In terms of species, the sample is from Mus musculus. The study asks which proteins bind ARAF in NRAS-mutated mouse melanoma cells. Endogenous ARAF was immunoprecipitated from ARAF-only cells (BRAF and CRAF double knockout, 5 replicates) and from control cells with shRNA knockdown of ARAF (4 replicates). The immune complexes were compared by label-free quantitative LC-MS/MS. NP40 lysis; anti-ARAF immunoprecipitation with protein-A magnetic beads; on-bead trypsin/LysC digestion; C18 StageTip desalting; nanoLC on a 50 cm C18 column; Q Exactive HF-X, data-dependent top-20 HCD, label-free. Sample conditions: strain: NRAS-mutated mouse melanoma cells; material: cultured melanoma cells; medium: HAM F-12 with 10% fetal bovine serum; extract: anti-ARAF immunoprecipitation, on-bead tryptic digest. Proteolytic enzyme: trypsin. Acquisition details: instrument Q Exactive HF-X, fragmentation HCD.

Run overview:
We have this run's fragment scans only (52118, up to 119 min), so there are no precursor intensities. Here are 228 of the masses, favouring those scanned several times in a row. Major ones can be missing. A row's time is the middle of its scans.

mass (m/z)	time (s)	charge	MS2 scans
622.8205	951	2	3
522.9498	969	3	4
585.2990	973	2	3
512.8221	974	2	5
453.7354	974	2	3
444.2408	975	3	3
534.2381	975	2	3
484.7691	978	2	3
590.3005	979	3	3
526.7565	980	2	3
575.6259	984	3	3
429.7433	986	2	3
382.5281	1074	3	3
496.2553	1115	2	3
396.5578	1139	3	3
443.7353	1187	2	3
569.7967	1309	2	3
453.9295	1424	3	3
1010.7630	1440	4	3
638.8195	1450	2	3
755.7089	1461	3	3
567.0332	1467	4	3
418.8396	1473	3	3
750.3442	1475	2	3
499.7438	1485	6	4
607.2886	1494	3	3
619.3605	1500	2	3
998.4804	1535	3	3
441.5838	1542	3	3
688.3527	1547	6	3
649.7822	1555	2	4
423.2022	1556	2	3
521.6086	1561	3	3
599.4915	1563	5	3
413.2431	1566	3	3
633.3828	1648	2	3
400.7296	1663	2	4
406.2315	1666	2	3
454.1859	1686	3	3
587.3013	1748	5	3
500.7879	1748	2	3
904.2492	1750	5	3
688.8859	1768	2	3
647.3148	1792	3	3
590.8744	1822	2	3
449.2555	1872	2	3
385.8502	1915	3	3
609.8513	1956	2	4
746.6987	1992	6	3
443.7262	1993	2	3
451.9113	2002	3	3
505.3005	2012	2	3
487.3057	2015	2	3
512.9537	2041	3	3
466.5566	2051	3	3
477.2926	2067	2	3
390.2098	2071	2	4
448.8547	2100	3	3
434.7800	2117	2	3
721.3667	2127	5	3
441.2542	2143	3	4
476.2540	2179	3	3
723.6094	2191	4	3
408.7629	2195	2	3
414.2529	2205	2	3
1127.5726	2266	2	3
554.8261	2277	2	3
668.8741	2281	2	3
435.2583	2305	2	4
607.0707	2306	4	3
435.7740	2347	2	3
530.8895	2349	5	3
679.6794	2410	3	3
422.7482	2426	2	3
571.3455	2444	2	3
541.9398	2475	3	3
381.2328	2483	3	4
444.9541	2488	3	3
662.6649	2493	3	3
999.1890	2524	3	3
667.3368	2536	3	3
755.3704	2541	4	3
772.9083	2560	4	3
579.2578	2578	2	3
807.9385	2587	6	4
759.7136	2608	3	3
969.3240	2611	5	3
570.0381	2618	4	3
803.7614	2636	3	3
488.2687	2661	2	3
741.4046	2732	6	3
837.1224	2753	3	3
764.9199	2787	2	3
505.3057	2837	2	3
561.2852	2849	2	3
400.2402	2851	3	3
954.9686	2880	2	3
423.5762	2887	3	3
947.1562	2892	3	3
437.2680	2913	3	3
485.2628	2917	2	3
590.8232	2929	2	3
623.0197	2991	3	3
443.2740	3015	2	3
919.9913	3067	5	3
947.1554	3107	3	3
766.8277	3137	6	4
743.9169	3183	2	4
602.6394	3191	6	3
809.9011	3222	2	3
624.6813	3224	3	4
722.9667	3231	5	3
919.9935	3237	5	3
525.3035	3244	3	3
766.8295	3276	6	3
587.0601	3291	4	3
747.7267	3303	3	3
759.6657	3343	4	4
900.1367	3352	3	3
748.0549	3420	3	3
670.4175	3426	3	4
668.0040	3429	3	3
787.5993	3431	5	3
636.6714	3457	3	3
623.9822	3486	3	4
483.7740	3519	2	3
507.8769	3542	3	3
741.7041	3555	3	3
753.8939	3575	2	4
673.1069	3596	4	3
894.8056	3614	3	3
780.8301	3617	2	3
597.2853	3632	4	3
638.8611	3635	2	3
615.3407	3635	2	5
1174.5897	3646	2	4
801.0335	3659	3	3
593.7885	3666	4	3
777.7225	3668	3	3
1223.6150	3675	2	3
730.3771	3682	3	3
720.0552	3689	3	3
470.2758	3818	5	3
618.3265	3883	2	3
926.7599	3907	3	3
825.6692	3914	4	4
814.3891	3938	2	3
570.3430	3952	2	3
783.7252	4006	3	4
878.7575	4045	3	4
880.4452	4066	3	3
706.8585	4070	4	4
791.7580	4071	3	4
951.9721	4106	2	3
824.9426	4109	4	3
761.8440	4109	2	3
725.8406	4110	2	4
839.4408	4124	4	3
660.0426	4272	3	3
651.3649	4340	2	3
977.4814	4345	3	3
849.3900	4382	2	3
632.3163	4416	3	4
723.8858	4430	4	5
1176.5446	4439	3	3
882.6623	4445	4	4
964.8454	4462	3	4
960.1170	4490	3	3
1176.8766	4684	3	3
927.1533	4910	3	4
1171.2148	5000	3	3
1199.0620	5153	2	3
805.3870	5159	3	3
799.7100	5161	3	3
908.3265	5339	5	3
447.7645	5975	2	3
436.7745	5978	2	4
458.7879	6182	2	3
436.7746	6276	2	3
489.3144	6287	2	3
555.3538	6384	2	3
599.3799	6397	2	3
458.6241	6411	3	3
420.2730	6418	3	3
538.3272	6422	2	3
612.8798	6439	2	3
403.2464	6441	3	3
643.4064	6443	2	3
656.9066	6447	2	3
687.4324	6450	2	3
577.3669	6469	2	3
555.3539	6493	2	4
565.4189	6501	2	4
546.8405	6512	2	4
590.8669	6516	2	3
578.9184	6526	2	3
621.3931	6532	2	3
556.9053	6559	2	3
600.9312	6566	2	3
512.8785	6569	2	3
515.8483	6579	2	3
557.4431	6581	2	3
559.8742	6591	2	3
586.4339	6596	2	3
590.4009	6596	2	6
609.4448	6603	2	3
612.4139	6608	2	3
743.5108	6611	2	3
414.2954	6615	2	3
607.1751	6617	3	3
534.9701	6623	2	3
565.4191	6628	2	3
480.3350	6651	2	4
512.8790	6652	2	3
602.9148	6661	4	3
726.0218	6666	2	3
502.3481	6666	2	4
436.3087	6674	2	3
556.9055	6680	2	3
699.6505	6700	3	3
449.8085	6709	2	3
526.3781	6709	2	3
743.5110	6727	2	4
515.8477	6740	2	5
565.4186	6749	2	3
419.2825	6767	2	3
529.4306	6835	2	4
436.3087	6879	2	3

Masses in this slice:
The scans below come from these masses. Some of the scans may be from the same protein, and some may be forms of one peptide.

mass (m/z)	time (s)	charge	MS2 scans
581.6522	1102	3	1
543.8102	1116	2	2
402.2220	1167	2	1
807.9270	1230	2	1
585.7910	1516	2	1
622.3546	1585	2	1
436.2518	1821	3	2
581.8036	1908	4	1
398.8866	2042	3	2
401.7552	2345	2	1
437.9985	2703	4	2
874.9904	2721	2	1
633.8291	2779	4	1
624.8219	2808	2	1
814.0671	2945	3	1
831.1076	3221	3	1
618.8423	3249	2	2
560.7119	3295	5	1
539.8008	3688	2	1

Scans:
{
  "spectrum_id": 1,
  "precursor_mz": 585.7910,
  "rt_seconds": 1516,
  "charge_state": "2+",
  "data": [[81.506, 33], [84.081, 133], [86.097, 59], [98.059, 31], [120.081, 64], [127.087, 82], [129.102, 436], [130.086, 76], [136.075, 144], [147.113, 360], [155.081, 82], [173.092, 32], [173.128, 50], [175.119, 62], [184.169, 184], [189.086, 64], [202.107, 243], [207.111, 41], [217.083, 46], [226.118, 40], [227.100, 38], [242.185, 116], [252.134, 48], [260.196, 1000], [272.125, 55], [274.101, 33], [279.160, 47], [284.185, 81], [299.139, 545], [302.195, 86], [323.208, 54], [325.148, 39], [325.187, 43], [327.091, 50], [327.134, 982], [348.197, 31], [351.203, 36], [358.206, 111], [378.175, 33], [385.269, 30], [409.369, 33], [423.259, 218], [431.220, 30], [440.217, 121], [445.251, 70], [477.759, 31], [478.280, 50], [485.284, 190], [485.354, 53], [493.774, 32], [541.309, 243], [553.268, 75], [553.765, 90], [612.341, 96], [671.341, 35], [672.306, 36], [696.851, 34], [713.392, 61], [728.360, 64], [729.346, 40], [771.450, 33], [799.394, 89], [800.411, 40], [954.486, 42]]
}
Match: SEGPSTAPTAPR
P(correct): 0.80
Peaks accounted for:
y1: 175.119
y5: 541.309
y6: 612.341
y7: 713.392
y8: 800.411
y10: 954.486
y10²⁺: 477.759
b2: 217.083
b3: 274.101
y7-H2O²⁺: 348.197
a2: 189.086

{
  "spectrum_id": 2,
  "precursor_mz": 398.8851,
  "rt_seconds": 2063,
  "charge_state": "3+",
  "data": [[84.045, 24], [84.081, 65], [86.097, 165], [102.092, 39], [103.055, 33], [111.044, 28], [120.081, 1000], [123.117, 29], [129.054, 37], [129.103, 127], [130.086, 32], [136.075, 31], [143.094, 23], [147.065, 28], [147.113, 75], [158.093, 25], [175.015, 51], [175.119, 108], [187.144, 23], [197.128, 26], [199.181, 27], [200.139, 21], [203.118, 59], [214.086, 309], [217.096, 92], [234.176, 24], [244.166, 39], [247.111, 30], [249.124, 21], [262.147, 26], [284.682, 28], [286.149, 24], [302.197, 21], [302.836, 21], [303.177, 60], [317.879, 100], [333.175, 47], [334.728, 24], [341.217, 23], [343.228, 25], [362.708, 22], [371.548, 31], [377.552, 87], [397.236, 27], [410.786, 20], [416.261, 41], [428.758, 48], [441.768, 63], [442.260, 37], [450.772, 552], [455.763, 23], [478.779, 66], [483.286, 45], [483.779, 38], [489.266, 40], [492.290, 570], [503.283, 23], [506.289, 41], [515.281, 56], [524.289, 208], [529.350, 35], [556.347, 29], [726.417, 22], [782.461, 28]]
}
Match: FM[Oxidation]TNRLLQR
P(correct): 0.99
Peaks accounted for:
y1: 175.119
y2: 303.177
y3: 416.261
y4: 529.350
y5²⁺: 343.228
y7²⁺: 450.772
y8²⁺: 524.289
y1-NH3: 158.093
y2-NH3: 286.149
y6-NH3: 782.461
y7-H2O²⁺: 441.768
y7-NH3²⁺: 442.260
y8-CH4SO²⁺: 492.290
y8-H2O²⁺: 515.281
parent-CH4SO³⁺: 377.552
Q-NH3 immonium: 84.045
L/I immonium: 86.097
F immonium: 120.081

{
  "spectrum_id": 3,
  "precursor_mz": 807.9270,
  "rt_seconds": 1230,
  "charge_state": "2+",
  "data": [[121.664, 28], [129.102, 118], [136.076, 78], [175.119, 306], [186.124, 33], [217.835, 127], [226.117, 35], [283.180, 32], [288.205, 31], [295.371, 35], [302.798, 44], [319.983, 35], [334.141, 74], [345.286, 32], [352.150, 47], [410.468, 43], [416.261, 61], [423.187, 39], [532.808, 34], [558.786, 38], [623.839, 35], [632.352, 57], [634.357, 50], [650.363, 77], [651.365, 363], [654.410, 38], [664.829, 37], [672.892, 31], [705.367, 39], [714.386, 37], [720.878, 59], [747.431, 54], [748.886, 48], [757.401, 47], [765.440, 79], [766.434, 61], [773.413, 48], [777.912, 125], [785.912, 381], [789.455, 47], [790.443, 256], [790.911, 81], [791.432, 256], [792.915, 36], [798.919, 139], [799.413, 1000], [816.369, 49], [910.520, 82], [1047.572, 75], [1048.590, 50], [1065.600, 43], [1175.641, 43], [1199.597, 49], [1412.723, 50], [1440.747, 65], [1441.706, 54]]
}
Match: TSYAQHQQVRQIR
P(correct): 0.99
Peaks accounted for:
y1: 175.119
y2: 288.205
y3: 416.261
y8²⁺: 532.808
y10²⁺: 632.352
y12²⁺: 757.401
b3: 352.150
b4: 423.187
b7: 816.369
b10: 1199.597
b12: 1440.747
b12²⁺: 720.878
y5-NH3: 654.410
y7-NH3: 910.520
y8-NH3: 1047.572
y9-NH3: 1175.641
y10-NH3²⁺: 623.839
y11-NH3²⁺: 705.367
y12-NH3²⁺: 748.886
b3-H2O: 334.141
parent-H2O²⁺: 798.919
parent-NH3²⁺: 799.413
Y immonium: 136.076

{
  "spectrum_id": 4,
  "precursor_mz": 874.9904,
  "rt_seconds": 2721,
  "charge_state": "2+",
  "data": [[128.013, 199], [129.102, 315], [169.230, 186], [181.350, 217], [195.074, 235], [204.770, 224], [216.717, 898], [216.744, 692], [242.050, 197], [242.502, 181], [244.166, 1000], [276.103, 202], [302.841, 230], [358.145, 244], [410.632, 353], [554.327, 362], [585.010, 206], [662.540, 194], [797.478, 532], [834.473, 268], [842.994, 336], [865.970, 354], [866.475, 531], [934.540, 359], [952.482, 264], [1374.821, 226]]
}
Match: QM[Oxidation]VIDVLHPGKATVPK
P(correct): 0.90
Peaks accounted for:
y2: 244.166
y8: 797.478
y9: 934.540
y13: 1374.821
b2: 276.103
b8: 952.482
y1-H2O: 129.102
b3-NH3: 358.145
parent-CH4SO²⁺: 842.994
parent-H2O²⁺: 865.970
parent-NH3²⁺: 866.475
internal-PGKATV: 554.327

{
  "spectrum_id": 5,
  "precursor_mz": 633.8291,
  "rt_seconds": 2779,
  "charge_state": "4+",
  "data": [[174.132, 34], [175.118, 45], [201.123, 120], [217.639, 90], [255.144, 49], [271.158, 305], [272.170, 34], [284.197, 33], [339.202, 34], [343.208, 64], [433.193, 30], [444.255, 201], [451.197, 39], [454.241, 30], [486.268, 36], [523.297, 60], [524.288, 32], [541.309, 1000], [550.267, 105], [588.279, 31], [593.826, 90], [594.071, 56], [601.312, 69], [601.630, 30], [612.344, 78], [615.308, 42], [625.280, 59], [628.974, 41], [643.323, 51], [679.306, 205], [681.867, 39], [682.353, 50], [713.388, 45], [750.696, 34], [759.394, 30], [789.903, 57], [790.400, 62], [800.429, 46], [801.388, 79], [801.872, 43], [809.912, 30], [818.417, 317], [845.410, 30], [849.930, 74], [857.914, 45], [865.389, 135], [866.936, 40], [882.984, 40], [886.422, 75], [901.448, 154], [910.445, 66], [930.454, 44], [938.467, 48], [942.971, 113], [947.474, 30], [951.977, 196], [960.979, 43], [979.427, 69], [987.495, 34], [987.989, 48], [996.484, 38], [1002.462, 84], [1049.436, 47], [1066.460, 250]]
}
Match: LGLSVFTHHRVDSEGPSTAPTAPR
P(correct): 0.99
Peaks accounted for:
y1: 175.118
y2: 272.170
y3: 343.208
y4: 444.255
y5: 541.309
y5²⁺: 271.158
y6: 612.344
y7: 713.388
y8: 800.429
b3: 284.197
b12²⁺: 681.867
b14²⁺: 789.903
b15²⁺: 818.417
b16²⁺: 866.936
b17²⁺: 910.445
b18²⁺: 960.979
b19²⁺: 996.484
y2-NH3: 255.144
y5-H2O: 523.297
y5-NH3: 524.288
b15-NH3²⁺: 809.912
b17-H2O²⁺: 901.448
b18-H2O²⁺: 951.977
b19-H2O²⁺: 987.495
b19-NH3²⁺: 987.989
b14²⁺+i: 790.400
Looks chimeric with: SISNWEVM[Oxidation]ER (2+, m/z 633.79): b2 201.123, y3 451.197, y4 550.267, b5 588.279, y5 679.306, y6 865.389, y7 979.427, y8 1066.460

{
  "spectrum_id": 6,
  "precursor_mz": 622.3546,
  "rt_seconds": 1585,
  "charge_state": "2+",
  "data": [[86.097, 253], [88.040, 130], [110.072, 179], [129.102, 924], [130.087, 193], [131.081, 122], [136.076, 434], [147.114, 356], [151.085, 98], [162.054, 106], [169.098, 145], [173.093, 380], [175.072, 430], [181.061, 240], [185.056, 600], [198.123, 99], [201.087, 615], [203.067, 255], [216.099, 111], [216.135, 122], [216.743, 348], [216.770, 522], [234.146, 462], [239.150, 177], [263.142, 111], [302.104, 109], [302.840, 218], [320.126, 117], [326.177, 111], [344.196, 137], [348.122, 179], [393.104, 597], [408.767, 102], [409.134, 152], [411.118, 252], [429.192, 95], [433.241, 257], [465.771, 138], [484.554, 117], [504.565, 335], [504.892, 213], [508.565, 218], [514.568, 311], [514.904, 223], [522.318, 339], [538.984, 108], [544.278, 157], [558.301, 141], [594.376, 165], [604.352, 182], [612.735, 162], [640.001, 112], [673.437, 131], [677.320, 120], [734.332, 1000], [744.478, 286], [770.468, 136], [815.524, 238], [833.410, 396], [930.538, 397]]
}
Match: AELDAAEKLRK
P(correct): 0.99
Peaks accounted for:
y1: 147.114
y5: 673.437
y6: 744.478
y7: 815.524
y8: 930.538
y8²⁺: 465.771
y9²⁺: 522.318
b2: 201.087
b4: 429.192
y1-H2O: 129.102
y1-NH3: 130.087
a2: 173.093
L/I immonium: 86.097
D immonium: 88.040

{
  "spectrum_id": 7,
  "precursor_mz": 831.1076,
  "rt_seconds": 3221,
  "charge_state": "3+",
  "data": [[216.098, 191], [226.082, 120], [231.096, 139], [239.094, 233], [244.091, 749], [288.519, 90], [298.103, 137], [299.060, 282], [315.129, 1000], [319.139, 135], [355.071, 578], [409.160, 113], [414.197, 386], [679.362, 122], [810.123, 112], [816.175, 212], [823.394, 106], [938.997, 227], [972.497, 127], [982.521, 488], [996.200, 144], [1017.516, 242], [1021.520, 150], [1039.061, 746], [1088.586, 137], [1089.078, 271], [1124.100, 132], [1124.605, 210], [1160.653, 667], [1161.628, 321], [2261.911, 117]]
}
Match: NEAVISSSANTQKPALLSSTLSSGK via the M+1 peak
P(correct): 0.90
Peaks accounted for:
y7: 679.362
y12: 1160.653
y19²⁺: 938.997
y20²⁺: 982.521
y21²⁺: 1039.061
y22²⁺: 1088.586
y23²⁺: 1124.100
b2: 244.091
b3: 315.129
b4: 414.197
b2-H2O: 226.082
b3-NH3: 298.103
a2: 216.098
y23²⁺+i: 1124.605

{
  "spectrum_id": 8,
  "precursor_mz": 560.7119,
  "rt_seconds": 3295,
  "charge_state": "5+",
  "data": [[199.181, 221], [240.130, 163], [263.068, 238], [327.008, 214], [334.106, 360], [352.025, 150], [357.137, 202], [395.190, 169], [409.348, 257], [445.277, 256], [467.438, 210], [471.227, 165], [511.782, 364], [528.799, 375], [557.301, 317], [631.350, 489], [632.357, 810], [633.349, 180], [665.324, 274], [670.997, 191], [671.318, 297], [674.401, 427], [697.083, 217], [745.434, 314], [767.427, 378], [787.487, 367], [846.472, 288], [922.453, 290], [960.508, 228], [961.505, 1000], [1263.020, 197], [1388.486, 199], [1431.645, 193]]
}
Match: no reliable match

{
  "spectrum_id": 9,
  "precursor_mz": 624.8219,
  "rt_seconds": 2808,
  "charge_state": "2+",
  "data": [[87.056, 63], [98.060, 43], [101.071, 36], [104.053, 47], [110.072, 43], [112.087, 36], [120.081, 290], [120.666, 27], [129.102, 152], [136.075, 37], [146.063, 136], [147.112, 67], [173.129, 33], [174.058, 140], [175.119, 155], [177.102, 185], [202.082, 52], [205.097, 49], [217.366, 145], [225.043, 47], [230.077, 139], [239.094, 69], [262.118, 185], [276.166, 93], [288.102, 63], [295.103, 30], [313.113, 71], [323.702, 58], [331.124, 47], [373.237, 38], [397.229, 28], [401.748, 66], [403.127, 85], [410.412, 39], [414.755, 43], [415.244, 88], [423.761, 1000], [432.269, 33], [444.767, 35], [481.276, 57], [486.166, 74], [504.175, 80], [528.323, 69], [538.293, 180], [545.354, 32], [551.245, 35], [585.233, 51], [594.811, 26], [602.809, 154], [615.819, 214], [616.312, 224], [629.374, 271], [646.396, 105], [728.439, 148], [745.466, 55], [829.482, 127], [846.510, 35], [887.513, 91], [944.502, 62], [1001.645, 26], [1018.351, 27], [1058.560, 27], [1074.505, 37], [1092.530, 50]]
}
Match: [Acetyl]-MNDTVTIRTR
P(correct): 0.75
Alternative assignments: [Acetyl]-MNDTVTLRTR 0.25
These differ only by I and L, which have the same mass.
Fragments explained for the leading candidate:
y1: 175.119
y2: 276.166
y3: 432.269
y4: 545.354
y5: 646.396
y5²⁺: 323.702
y6: 745.466
y6²⁺: 373.237
y7: 846.510
y7²⁺: 423.761
y8²⁺: 481.276
y9²⁺: 538.293
b1: 174.058
b2: 288.102
b3: 403.127
b4: 504.175
y3-NH3: 415.244
y4-NH3: 528.323
y5-NH3: 629.374
y6-NH3: 728.439
y7-NH3: 829.482
y7-H2O²⁺: 414.755
y9-NH3: 1058.560
b4-H2O: 486.166
b5-H2O: 585.233
a1: 146.063
parent-H2O²⁺: 615.819
parent-NH3²⁺: 616.312
internal-ND-CO: 202.082
internal-ND: 230.077
internal-NDT-H2O: 313.113
internal-NDT: 331.124
N immonium: 87.056
M immonium: 104.053
R-NH3 immonium: 112.087

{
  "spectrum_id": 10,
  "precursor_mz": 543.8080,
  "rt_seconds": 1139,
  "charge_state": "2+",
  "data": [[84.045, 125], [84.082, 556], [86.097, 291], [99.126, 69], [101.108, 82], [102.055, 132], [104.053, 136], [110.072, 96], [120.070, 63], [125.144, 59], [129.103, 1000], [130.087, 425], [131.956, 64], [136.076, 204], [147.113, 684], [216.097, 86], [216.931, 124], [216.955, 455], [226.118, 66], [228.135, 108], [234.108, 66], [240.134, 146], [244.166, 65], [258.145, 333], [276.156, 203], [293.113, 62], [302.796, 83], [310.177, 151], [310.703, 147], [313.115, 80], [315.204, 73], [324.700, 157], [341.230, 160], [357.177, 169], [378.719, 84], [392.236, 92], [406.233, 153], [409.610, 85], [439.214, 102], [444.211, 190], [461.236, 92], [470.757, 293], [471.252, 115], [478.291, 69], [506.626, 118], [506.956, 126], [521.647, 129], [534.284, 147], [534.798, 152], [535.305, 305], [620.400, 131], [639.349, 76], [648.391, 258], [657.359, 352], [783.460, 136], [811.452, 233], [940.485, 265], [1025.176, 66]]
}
Match: LARHGLYEK
P(correct): 0.98
Peaks accounted for:
y1: 147.113
y2: 276.156
y3: 439.214
b3: 341.230
b4: 478.291
b5: 535.305
b6: 648.391
b6²⁺: 324.700
b7: 811.452
b7²⁺: 406.233
b8: 940.485
b8²⁺: 470.757
y1-H2O: 129.103
y1-NH3: 130.087
y2-H2O: 258.145
y4-H2O: 534.284
a6: 620.400
a7: 783.460
parent-H2O²⁺: 534.798
internal-YE: 293.113
E-H2O immonium: 84.045
K-NH3 immonium: 84.082
L/I immonium: 86.097
K immonium: 101.108
E immonium: 102.055
H immonium: 110.072
Y immonium: 136.076

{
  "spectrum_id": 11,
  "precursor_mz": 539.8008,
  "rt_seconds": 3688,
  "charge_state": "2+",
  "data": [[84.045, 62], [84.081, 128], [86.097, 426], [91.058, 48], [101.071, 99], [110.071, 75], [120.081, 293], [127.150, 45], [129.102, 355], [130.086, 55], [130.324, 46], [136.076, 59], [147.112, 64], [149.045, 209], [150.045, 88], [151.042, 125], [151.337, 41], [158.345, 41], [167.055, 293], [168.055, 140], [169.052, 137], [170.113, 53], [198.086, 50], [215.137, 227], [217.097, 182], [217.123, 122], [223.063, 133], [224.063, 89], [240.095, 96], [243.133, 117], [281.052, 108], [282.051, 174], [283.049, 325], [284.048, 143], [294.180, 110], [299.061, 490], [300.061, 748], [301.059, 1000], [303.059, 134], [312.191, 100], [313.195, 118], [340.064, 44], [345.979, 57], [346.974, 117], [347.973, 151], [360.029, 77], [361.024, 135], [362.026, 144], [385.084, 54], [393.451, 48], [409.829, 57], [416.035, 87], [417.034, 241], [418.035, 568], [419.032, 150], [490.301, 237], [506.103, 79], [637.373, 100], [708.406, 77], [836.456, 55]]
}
Match: IEQAFPVFK
P(correct): 0.99
Peaks accounted for:
y1: 147.112
y2: 294.180
y4: 490.301
y5: 637.373
y6: 708.406
b2: 243.133
y1-H2O: 129.102
y1-NH3: 130.086
a2: 215.137
E-H2O immonium: 84.045
K-NH3 immonium: 84.081
L/I immonium: 86.097
Q immonium: 101.071
F immonium: 120.081

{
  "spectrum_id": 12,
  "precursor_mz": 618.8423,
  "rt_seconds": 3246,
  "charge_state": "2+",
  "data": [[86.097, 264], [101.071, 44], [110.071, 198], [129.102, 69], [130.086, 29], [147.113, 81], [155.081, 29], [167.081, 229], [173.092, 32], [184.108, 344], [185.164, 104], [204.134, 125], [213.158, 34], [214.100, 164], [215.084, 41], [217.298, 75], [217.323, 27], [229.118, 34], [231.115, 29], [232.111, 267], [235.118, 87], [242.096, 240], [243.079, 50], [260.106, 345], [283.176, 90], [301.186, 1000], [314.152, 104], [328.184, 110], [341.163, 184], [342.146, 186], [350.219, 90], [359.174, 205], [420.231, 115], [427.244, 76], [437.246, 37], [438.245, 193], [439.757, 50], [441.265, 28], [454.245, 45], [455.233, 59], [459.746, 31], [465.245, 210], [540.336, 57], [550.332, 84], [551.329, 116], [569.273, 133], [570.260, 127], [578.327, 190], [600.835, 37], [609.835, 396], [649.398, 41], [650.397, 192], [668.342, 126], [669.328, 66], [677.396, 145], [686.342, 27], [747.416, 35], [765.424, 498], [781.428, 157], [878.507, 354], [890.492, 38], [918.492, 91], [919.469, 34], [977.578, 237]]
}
Match: QMVIDVLHPGK
P(correct): 0.99
Peaks accounted for:
y1: 147.113
y2: 204.134
y3: 301.186
y4: 438.245
y5: 551.329
y6: 650.397
y7: 765.424
y8: 878.507
y8²⁺: 439.757
y9: 977.578
b2: 260.106
b3: 359.174
y1-H2O: 129.102
y1-NH3: 130.086
y3-H2O: 283.176
y7-H2O: 747.416
b2-H2O: 242.096
b2-NH3: 243.079
b3-H2O: 341.163
b3-NH3: 342.146
b4-H2O: 454.245
b4-NH3: 455.233
b5-H2O: 569.273
b5-NH3: 570.260
b6-H2O: 668.342
b6-NH3: 669.328
b7-H2O: 781.428
b8-H2O: 918.492
b8-NH3: 919.469
b8-H2O²⁺: 459.746
a1: 101.071
a2: 232.111
parent-H2O²⁺: 609.835
internal-PG: 155.081
internal-VI-CO: 185.164
internal-VI: 213.158
internal-ID: 229.118
internal-MV: 231.115
internal-HP: 235.118
internal-VID: 328.184
internal-VLH: 350.219
internal-DVLH: 465.245
L/I immonium: 86.097
H immonium: 110.071

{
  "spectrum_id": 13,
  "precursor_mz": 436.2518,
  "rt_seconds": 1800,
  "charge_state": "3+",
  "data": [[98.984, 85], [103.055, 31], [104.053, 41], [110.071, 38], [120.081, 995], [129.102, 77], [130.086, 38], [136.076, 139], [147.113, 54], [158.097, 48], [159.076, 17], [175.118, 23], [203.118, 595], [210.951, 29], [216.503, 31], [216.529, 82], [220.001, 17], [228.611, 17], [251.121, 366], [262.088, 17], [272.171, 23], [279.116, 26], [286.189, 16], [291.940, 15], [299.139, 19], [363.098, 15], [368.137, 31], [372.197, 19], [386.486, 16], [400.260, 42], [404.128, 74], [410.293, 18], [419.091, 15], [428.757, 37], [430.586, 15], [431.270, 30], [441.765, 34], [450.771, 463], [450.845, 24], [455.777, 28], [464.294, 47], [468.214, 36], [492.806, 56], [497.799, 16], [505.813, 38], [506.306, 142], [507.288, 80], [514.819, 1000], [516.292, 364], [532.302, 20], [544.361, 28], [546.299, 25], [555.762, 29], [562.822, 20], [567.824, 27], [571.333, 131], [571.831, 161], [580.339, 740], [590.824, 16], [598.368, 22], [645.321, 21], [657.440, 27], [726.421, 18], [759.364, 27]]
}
Match: FMTNRLLQRK
P(correct): 0.99
Peaks accounted for:
y1: 147.113
y3: 431.270
y4: 544.361
y5: 657.440
y7²⁺: 464.294
y8²⁺: 514.819
y9²⁺: 580.339
b2: 279.116
y1-H2O: 129.102
y1-NH3: 130.086
y2-NH3: 286.189
y7-NH3²⁺: 455.777
y8-H2O²⁺: 505.813
y8-NH3²⁺: 506.306
y9-H2O²⁺: 571.333
y9-NH3²⁺: 571.831
a2: 251.121
internal-TNR: 372.197
M immonium: 104.053
F immonium: 120.081

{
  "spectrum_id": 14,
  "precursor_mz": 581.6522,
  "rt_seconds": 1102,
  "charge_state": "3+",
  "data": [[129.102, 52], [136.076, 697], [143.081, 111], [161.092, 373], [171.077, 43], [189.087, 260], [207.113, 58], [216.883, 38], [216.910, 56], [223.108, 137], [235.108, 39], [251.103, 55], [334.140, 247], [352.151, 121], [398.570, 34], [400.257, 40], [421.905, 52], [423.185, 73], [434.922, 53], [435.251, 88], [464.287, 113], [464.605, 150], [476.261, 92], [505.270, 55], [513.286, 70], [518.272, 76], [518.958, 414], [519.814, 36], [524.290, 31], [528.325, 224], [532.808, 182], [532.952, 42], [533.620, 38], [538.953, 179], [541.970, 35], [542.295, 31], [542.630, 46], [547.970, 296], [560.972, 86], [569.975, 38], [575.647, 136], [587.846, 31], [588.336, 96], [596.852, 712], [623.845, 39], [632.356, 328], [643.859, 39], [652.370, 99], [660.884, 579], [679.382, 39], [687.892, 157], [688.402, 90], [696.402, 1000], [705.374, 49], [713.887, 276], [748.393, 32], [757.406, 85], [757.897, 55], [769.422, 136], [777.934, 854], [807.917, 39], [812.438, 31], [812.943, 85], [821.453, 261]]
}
Against scan 3, the neutral mass is about 128.10 Da heavier. The peaks in common include scan 3's b3 and b4. Moved by the same mass, divided by the ion's charge: that scan's y8²⁺ to 596.852 (y9²⁺ here), y10²⁺ to 696.402 (y11²⁺ here), y12²⁺ to 821.453 (y13²⁺ here).
Match: TSYAQHQQVRQIRK
P(correct): 0.99
Peaks accounted for:
y8²⁺: 528.325
y9²⁺: 596.852
y10²⁺: 660.884
y11²⁺: 696.402
y11³⁺: 464.605
y12²⁺: 777.934
y12³⁺: 518.958
y13²⁺: 821.453
y13³⁺: 547.970
b2: 189.087
b3: 352.151
b4: 423.185
y1-H2O: 129.102
y8-NH3²⁺: 519.814
y9-NH3²⁺: 588.336
y10-NH3²⁺: 652.370
y11-NH3²⁺: 687.892
y12-NH3²⁺: 769.422
y13-H2O²⁺: 812.438
y13-NH3²⁺: 812.943
b2-H2O: 171.077
b3-H2O: 334.140
a2: 161.092
parent-H2O³⁺: 575.647
internal-YA-CO: 207.113
internal-SY-CO: 223.108
internal-YA: 235.108
internal-SY: 251.103
Y immonium: 136.076

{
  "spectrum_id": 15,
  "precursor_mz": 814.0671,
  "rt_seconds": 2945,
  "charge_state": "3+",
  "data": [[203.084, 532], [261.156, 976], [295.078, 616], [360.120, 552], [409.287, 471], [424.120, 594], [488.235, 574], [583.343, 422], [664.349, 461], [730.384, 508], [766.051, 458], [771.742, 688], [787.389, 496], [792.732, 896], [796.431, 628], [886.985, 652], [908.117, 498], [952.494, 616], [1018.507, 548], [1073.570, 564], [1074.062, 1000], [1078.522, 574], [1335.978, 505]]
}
Match: M[Oxidation]M[Oxidation]EIMTREVQTNDLKEVVNK
P(correct): 0.90
Peaks accounted for:
y2: 261.156
y15²⁺: 886.985
y16²⁺: 952.494
y18²⁺: 1073.570
b2: 295.078
b3: 424.120
b3-CH4SO: 360.120
parent-CH4SO³⁺: 792.732

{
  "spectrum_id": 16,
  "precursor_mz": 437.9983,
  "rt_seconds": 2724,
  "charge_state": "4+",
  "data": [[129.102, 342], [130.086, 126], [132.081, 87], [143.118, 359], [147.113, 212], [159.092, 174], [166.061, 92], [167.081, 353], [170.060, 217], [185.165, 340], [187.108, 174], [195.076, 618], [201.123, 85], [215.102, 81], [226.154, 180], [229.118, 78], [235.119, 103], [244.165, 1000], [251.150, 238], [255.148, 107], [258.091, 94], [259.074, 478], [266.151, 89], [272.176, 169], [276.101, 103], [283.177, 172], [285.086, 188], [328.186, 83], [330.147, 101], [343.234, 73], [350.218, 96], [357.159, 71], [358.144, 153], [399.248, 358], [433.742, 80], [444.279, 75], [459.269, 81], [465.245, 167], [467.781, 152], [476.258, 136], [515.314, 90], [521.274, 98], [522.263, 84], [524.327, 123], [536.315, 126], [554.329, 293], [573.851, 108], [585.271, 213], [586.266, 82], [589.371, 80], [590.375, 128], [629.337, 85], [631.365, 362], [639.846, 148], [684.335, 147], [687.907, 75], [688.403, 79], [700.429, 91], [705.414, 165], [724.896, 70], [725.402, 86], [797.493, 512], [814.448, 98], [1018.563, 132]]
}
Same neutral mass as scan 4, at another charge and at about the same time. Shared peaks include that scan's b2, y2 and y8.
Match: QM[Oxidation]VIDVLHPGKATVPK
P(correct): 0.99
Peaks accounted for:
y1: 147.113
y2: 244.165
y3: 343.234
y4: 444.279
y5: 515.314
y7: 700.429
y8: 797.493
y8²⁺: 399.248
y9²⁺: 467.781
y10²⁺: 524.327
y11²⁺: 573.851
y12²⁺: 631.365
y13²⁺: 687.907
b2: 276.101
y1-H2O: 129.102
y1-NH3: 130.086
y2-H2O: 226.154
y9-NH3²⁺: 459.269
b2-H2O: 258.091
b2-NH3: 259.074
b3-H2O: 357.159
b3-NH3: 358.144
b5-H2O: 585.271
b6-H2O: 684.335
parent-NH3⁴⁺: 433.742
internal-DV-CO: 187.108
internal-TV: 201.123
internal-DV: 215.102
internal-ID: 229.118
internal-HP: 235.119
internal-LH: 251.150
internal-PGK: 283.177
internal-VID: 328.186
internal-VLH: 350.218
internal-DVLH: 465.245
internal-PGKATV: 554.329
y13²⁺+i: 688.403

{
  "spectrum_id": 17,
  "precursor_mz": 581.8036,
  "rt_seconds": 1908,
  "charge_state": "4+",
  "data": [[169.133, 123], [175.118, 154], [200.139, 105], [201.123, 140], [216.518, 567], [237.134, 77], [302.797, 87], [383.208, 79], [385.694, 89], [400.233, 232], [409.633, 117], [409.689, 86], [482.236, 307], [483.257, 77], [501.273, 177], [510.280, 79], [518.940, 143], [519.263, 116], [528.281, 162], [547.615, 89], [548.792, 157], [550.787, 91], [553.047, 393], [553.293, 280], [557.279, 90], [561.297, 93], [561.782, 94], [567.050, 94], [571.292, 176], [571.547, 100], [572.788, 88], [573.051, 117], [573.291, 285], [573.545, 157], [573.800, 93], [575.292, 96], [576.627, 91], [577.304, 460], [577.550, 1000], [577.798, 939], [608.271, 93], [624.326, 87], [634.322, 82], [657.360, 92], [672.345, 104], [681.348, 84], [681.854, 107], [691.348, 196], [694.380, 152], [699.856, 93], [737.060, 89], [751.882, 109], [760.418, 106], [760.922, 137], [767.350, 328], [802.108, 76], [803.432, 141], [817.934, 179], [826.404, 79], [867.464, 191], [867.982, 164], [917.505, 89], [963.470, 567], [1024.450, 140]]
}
Match: no confident match

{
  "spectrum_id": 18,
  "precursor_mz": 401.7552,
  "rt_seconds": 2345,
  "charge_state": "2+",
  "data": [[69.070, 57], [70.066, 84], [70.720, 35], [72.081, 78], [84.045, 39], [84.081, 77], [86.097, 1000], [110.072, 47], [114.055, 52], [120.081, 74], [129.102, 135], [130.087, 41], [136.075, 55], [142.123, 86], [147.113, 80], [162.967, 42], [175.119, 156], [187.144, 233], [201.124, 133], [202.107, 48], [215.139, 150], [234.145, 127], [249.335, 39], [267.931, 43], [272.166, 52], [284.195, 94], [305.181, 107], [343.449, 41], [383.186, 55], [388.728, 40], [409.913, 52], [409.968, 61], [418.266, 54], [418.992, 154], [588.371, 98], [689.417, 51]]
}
Match: ITGLLASK
P(correct): 0.99
Peaks accounted for:
y1: 147.113
y2: 234.145
y3: 305.181
y4: 418.266
y6: 588.371
y7: 689.417
b2: 215.139
y1-H2O: 129.102
y1-NH3: 130.087
y4-NH3²⁺: 201.124
a2: 187.144
internal-GLL: 284.195
K-NH3 immonium: 84.081
L/I immonium: 86.097

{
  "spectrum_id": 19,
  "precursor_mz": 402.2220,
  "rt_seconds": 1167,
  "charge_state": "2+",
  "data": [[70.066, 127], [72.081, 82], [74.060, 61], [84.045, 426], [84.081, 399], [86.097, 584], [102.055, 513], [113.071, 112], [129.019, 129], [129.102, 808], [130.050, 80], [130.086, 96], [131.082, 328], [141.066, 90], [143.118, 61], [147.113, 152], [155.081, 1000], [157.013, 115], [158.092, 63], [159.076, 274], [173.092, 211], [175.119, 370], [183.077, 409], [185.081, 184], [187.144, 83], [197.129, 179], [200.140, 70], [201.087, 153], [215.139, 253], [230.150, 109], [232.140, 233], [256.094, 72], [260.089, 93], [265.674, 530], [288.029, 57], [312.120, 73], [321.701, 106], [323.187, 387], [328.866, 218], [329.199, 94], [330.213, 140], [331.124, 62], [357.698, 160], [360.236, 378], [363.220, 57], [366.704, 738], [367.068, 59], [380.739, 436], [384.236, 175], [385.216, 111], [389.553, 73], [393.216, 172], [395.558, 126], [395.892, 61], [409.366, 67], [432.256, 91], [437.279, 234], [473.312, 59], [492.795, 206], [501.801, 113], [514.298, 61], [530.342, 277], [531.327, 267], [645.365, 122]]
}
Match: ASDGLKGR
P(correct): 0.99
Peaks accounted for:
y1: 175.119
y2: 232.140
y3: 360.236
y5: 530.342
y5²⁺: 265.674
y6: 645.365
y6²⁺: 323.187
y7²⁺: 366.704
b2: 159.076
b4: 331.124
y1-NH3: 158.092
y7-H2O²⁺: 357.698
b2-H2O: 141.066
b3-H2O: 256.094
a2: 131.082
parent-H2O²⁺: 393.216
internal-SDG: 260.089
K-NH3 immonium: 84.081
L/I immonium: 86.097

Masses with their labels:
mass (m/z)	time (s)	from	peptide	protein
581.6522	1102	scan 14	TSYAQHQQVRQIRK	Rps3a
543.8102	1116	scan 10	LARHGLYEK	Rps24
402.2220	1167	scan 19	ASDGLKGR	Rps3a
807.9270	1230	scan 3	TSYAQHQQVRQIR	Rps3a
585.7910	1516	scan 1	SEGPSTAPTAPR (uncertain)	Mmtag2, if the peptide is right
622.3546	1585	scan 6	AELDAAEKLRK	Asph
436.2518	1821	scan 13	FMTNRLLQRK	Rps24
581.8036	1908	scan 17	unknown	-
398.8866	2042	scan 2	FM[Oxidation]TNRLLQR	Rps24
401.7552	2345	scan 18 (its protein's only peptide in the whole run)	ITGLLASK	Phf20l1 (rests on one peptide)
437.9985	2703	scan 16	QM[Oxidation]VIDVLHPGKATVPK	Rps24
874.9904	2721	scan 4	QM[Oxidation]VIDVLHPGKATVPK	Rps24
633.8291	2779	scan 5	LGLSVFTHHRVDSEGPSTAPTAPR	Mmtag2
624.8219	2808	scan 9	[Acetyl]-MNDTVTIRTR (I or L uncertain)	Rps24
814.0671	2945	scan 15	M[Oxidation]M[Oxidation]EIMTREVQTNDLKEVVNK	Rps3a
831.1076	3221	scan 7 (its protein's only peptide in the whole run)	NEAVISSSANTQKPALLSSTLSSGK via the M+1 peak	Phf20l1 (rests on one peptide)
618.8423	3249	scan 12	QMVIDVLHPGK	Rps24
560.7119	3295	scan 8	unknown	-
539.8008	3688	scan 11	IEQAFPVFK	gag-pol

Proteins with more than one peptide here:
- Scans 2, 4, 9, 10, 12, 13 and 16: 6 peptides of Small ribosomal subunit protein eS24 (Rps24, P62849). These scans cover residues 1-10, 12-37 and 91-99 of its 133 residues.
- Scans 3, 14, 15 and 19: 4 peptides of Small ribosomal subunit protein eS1 (Rps3a, P97351). These scans cover residues 58-65, 153-166 and 168-187 of its 264 residues.
- Scans 7 and 18: 2 peptides of PHD finger protein 20-like protein 1 (Phf20l1, Q8CCJ9). These scans cover residues 281-288 and 322-346 of its 1013 residues.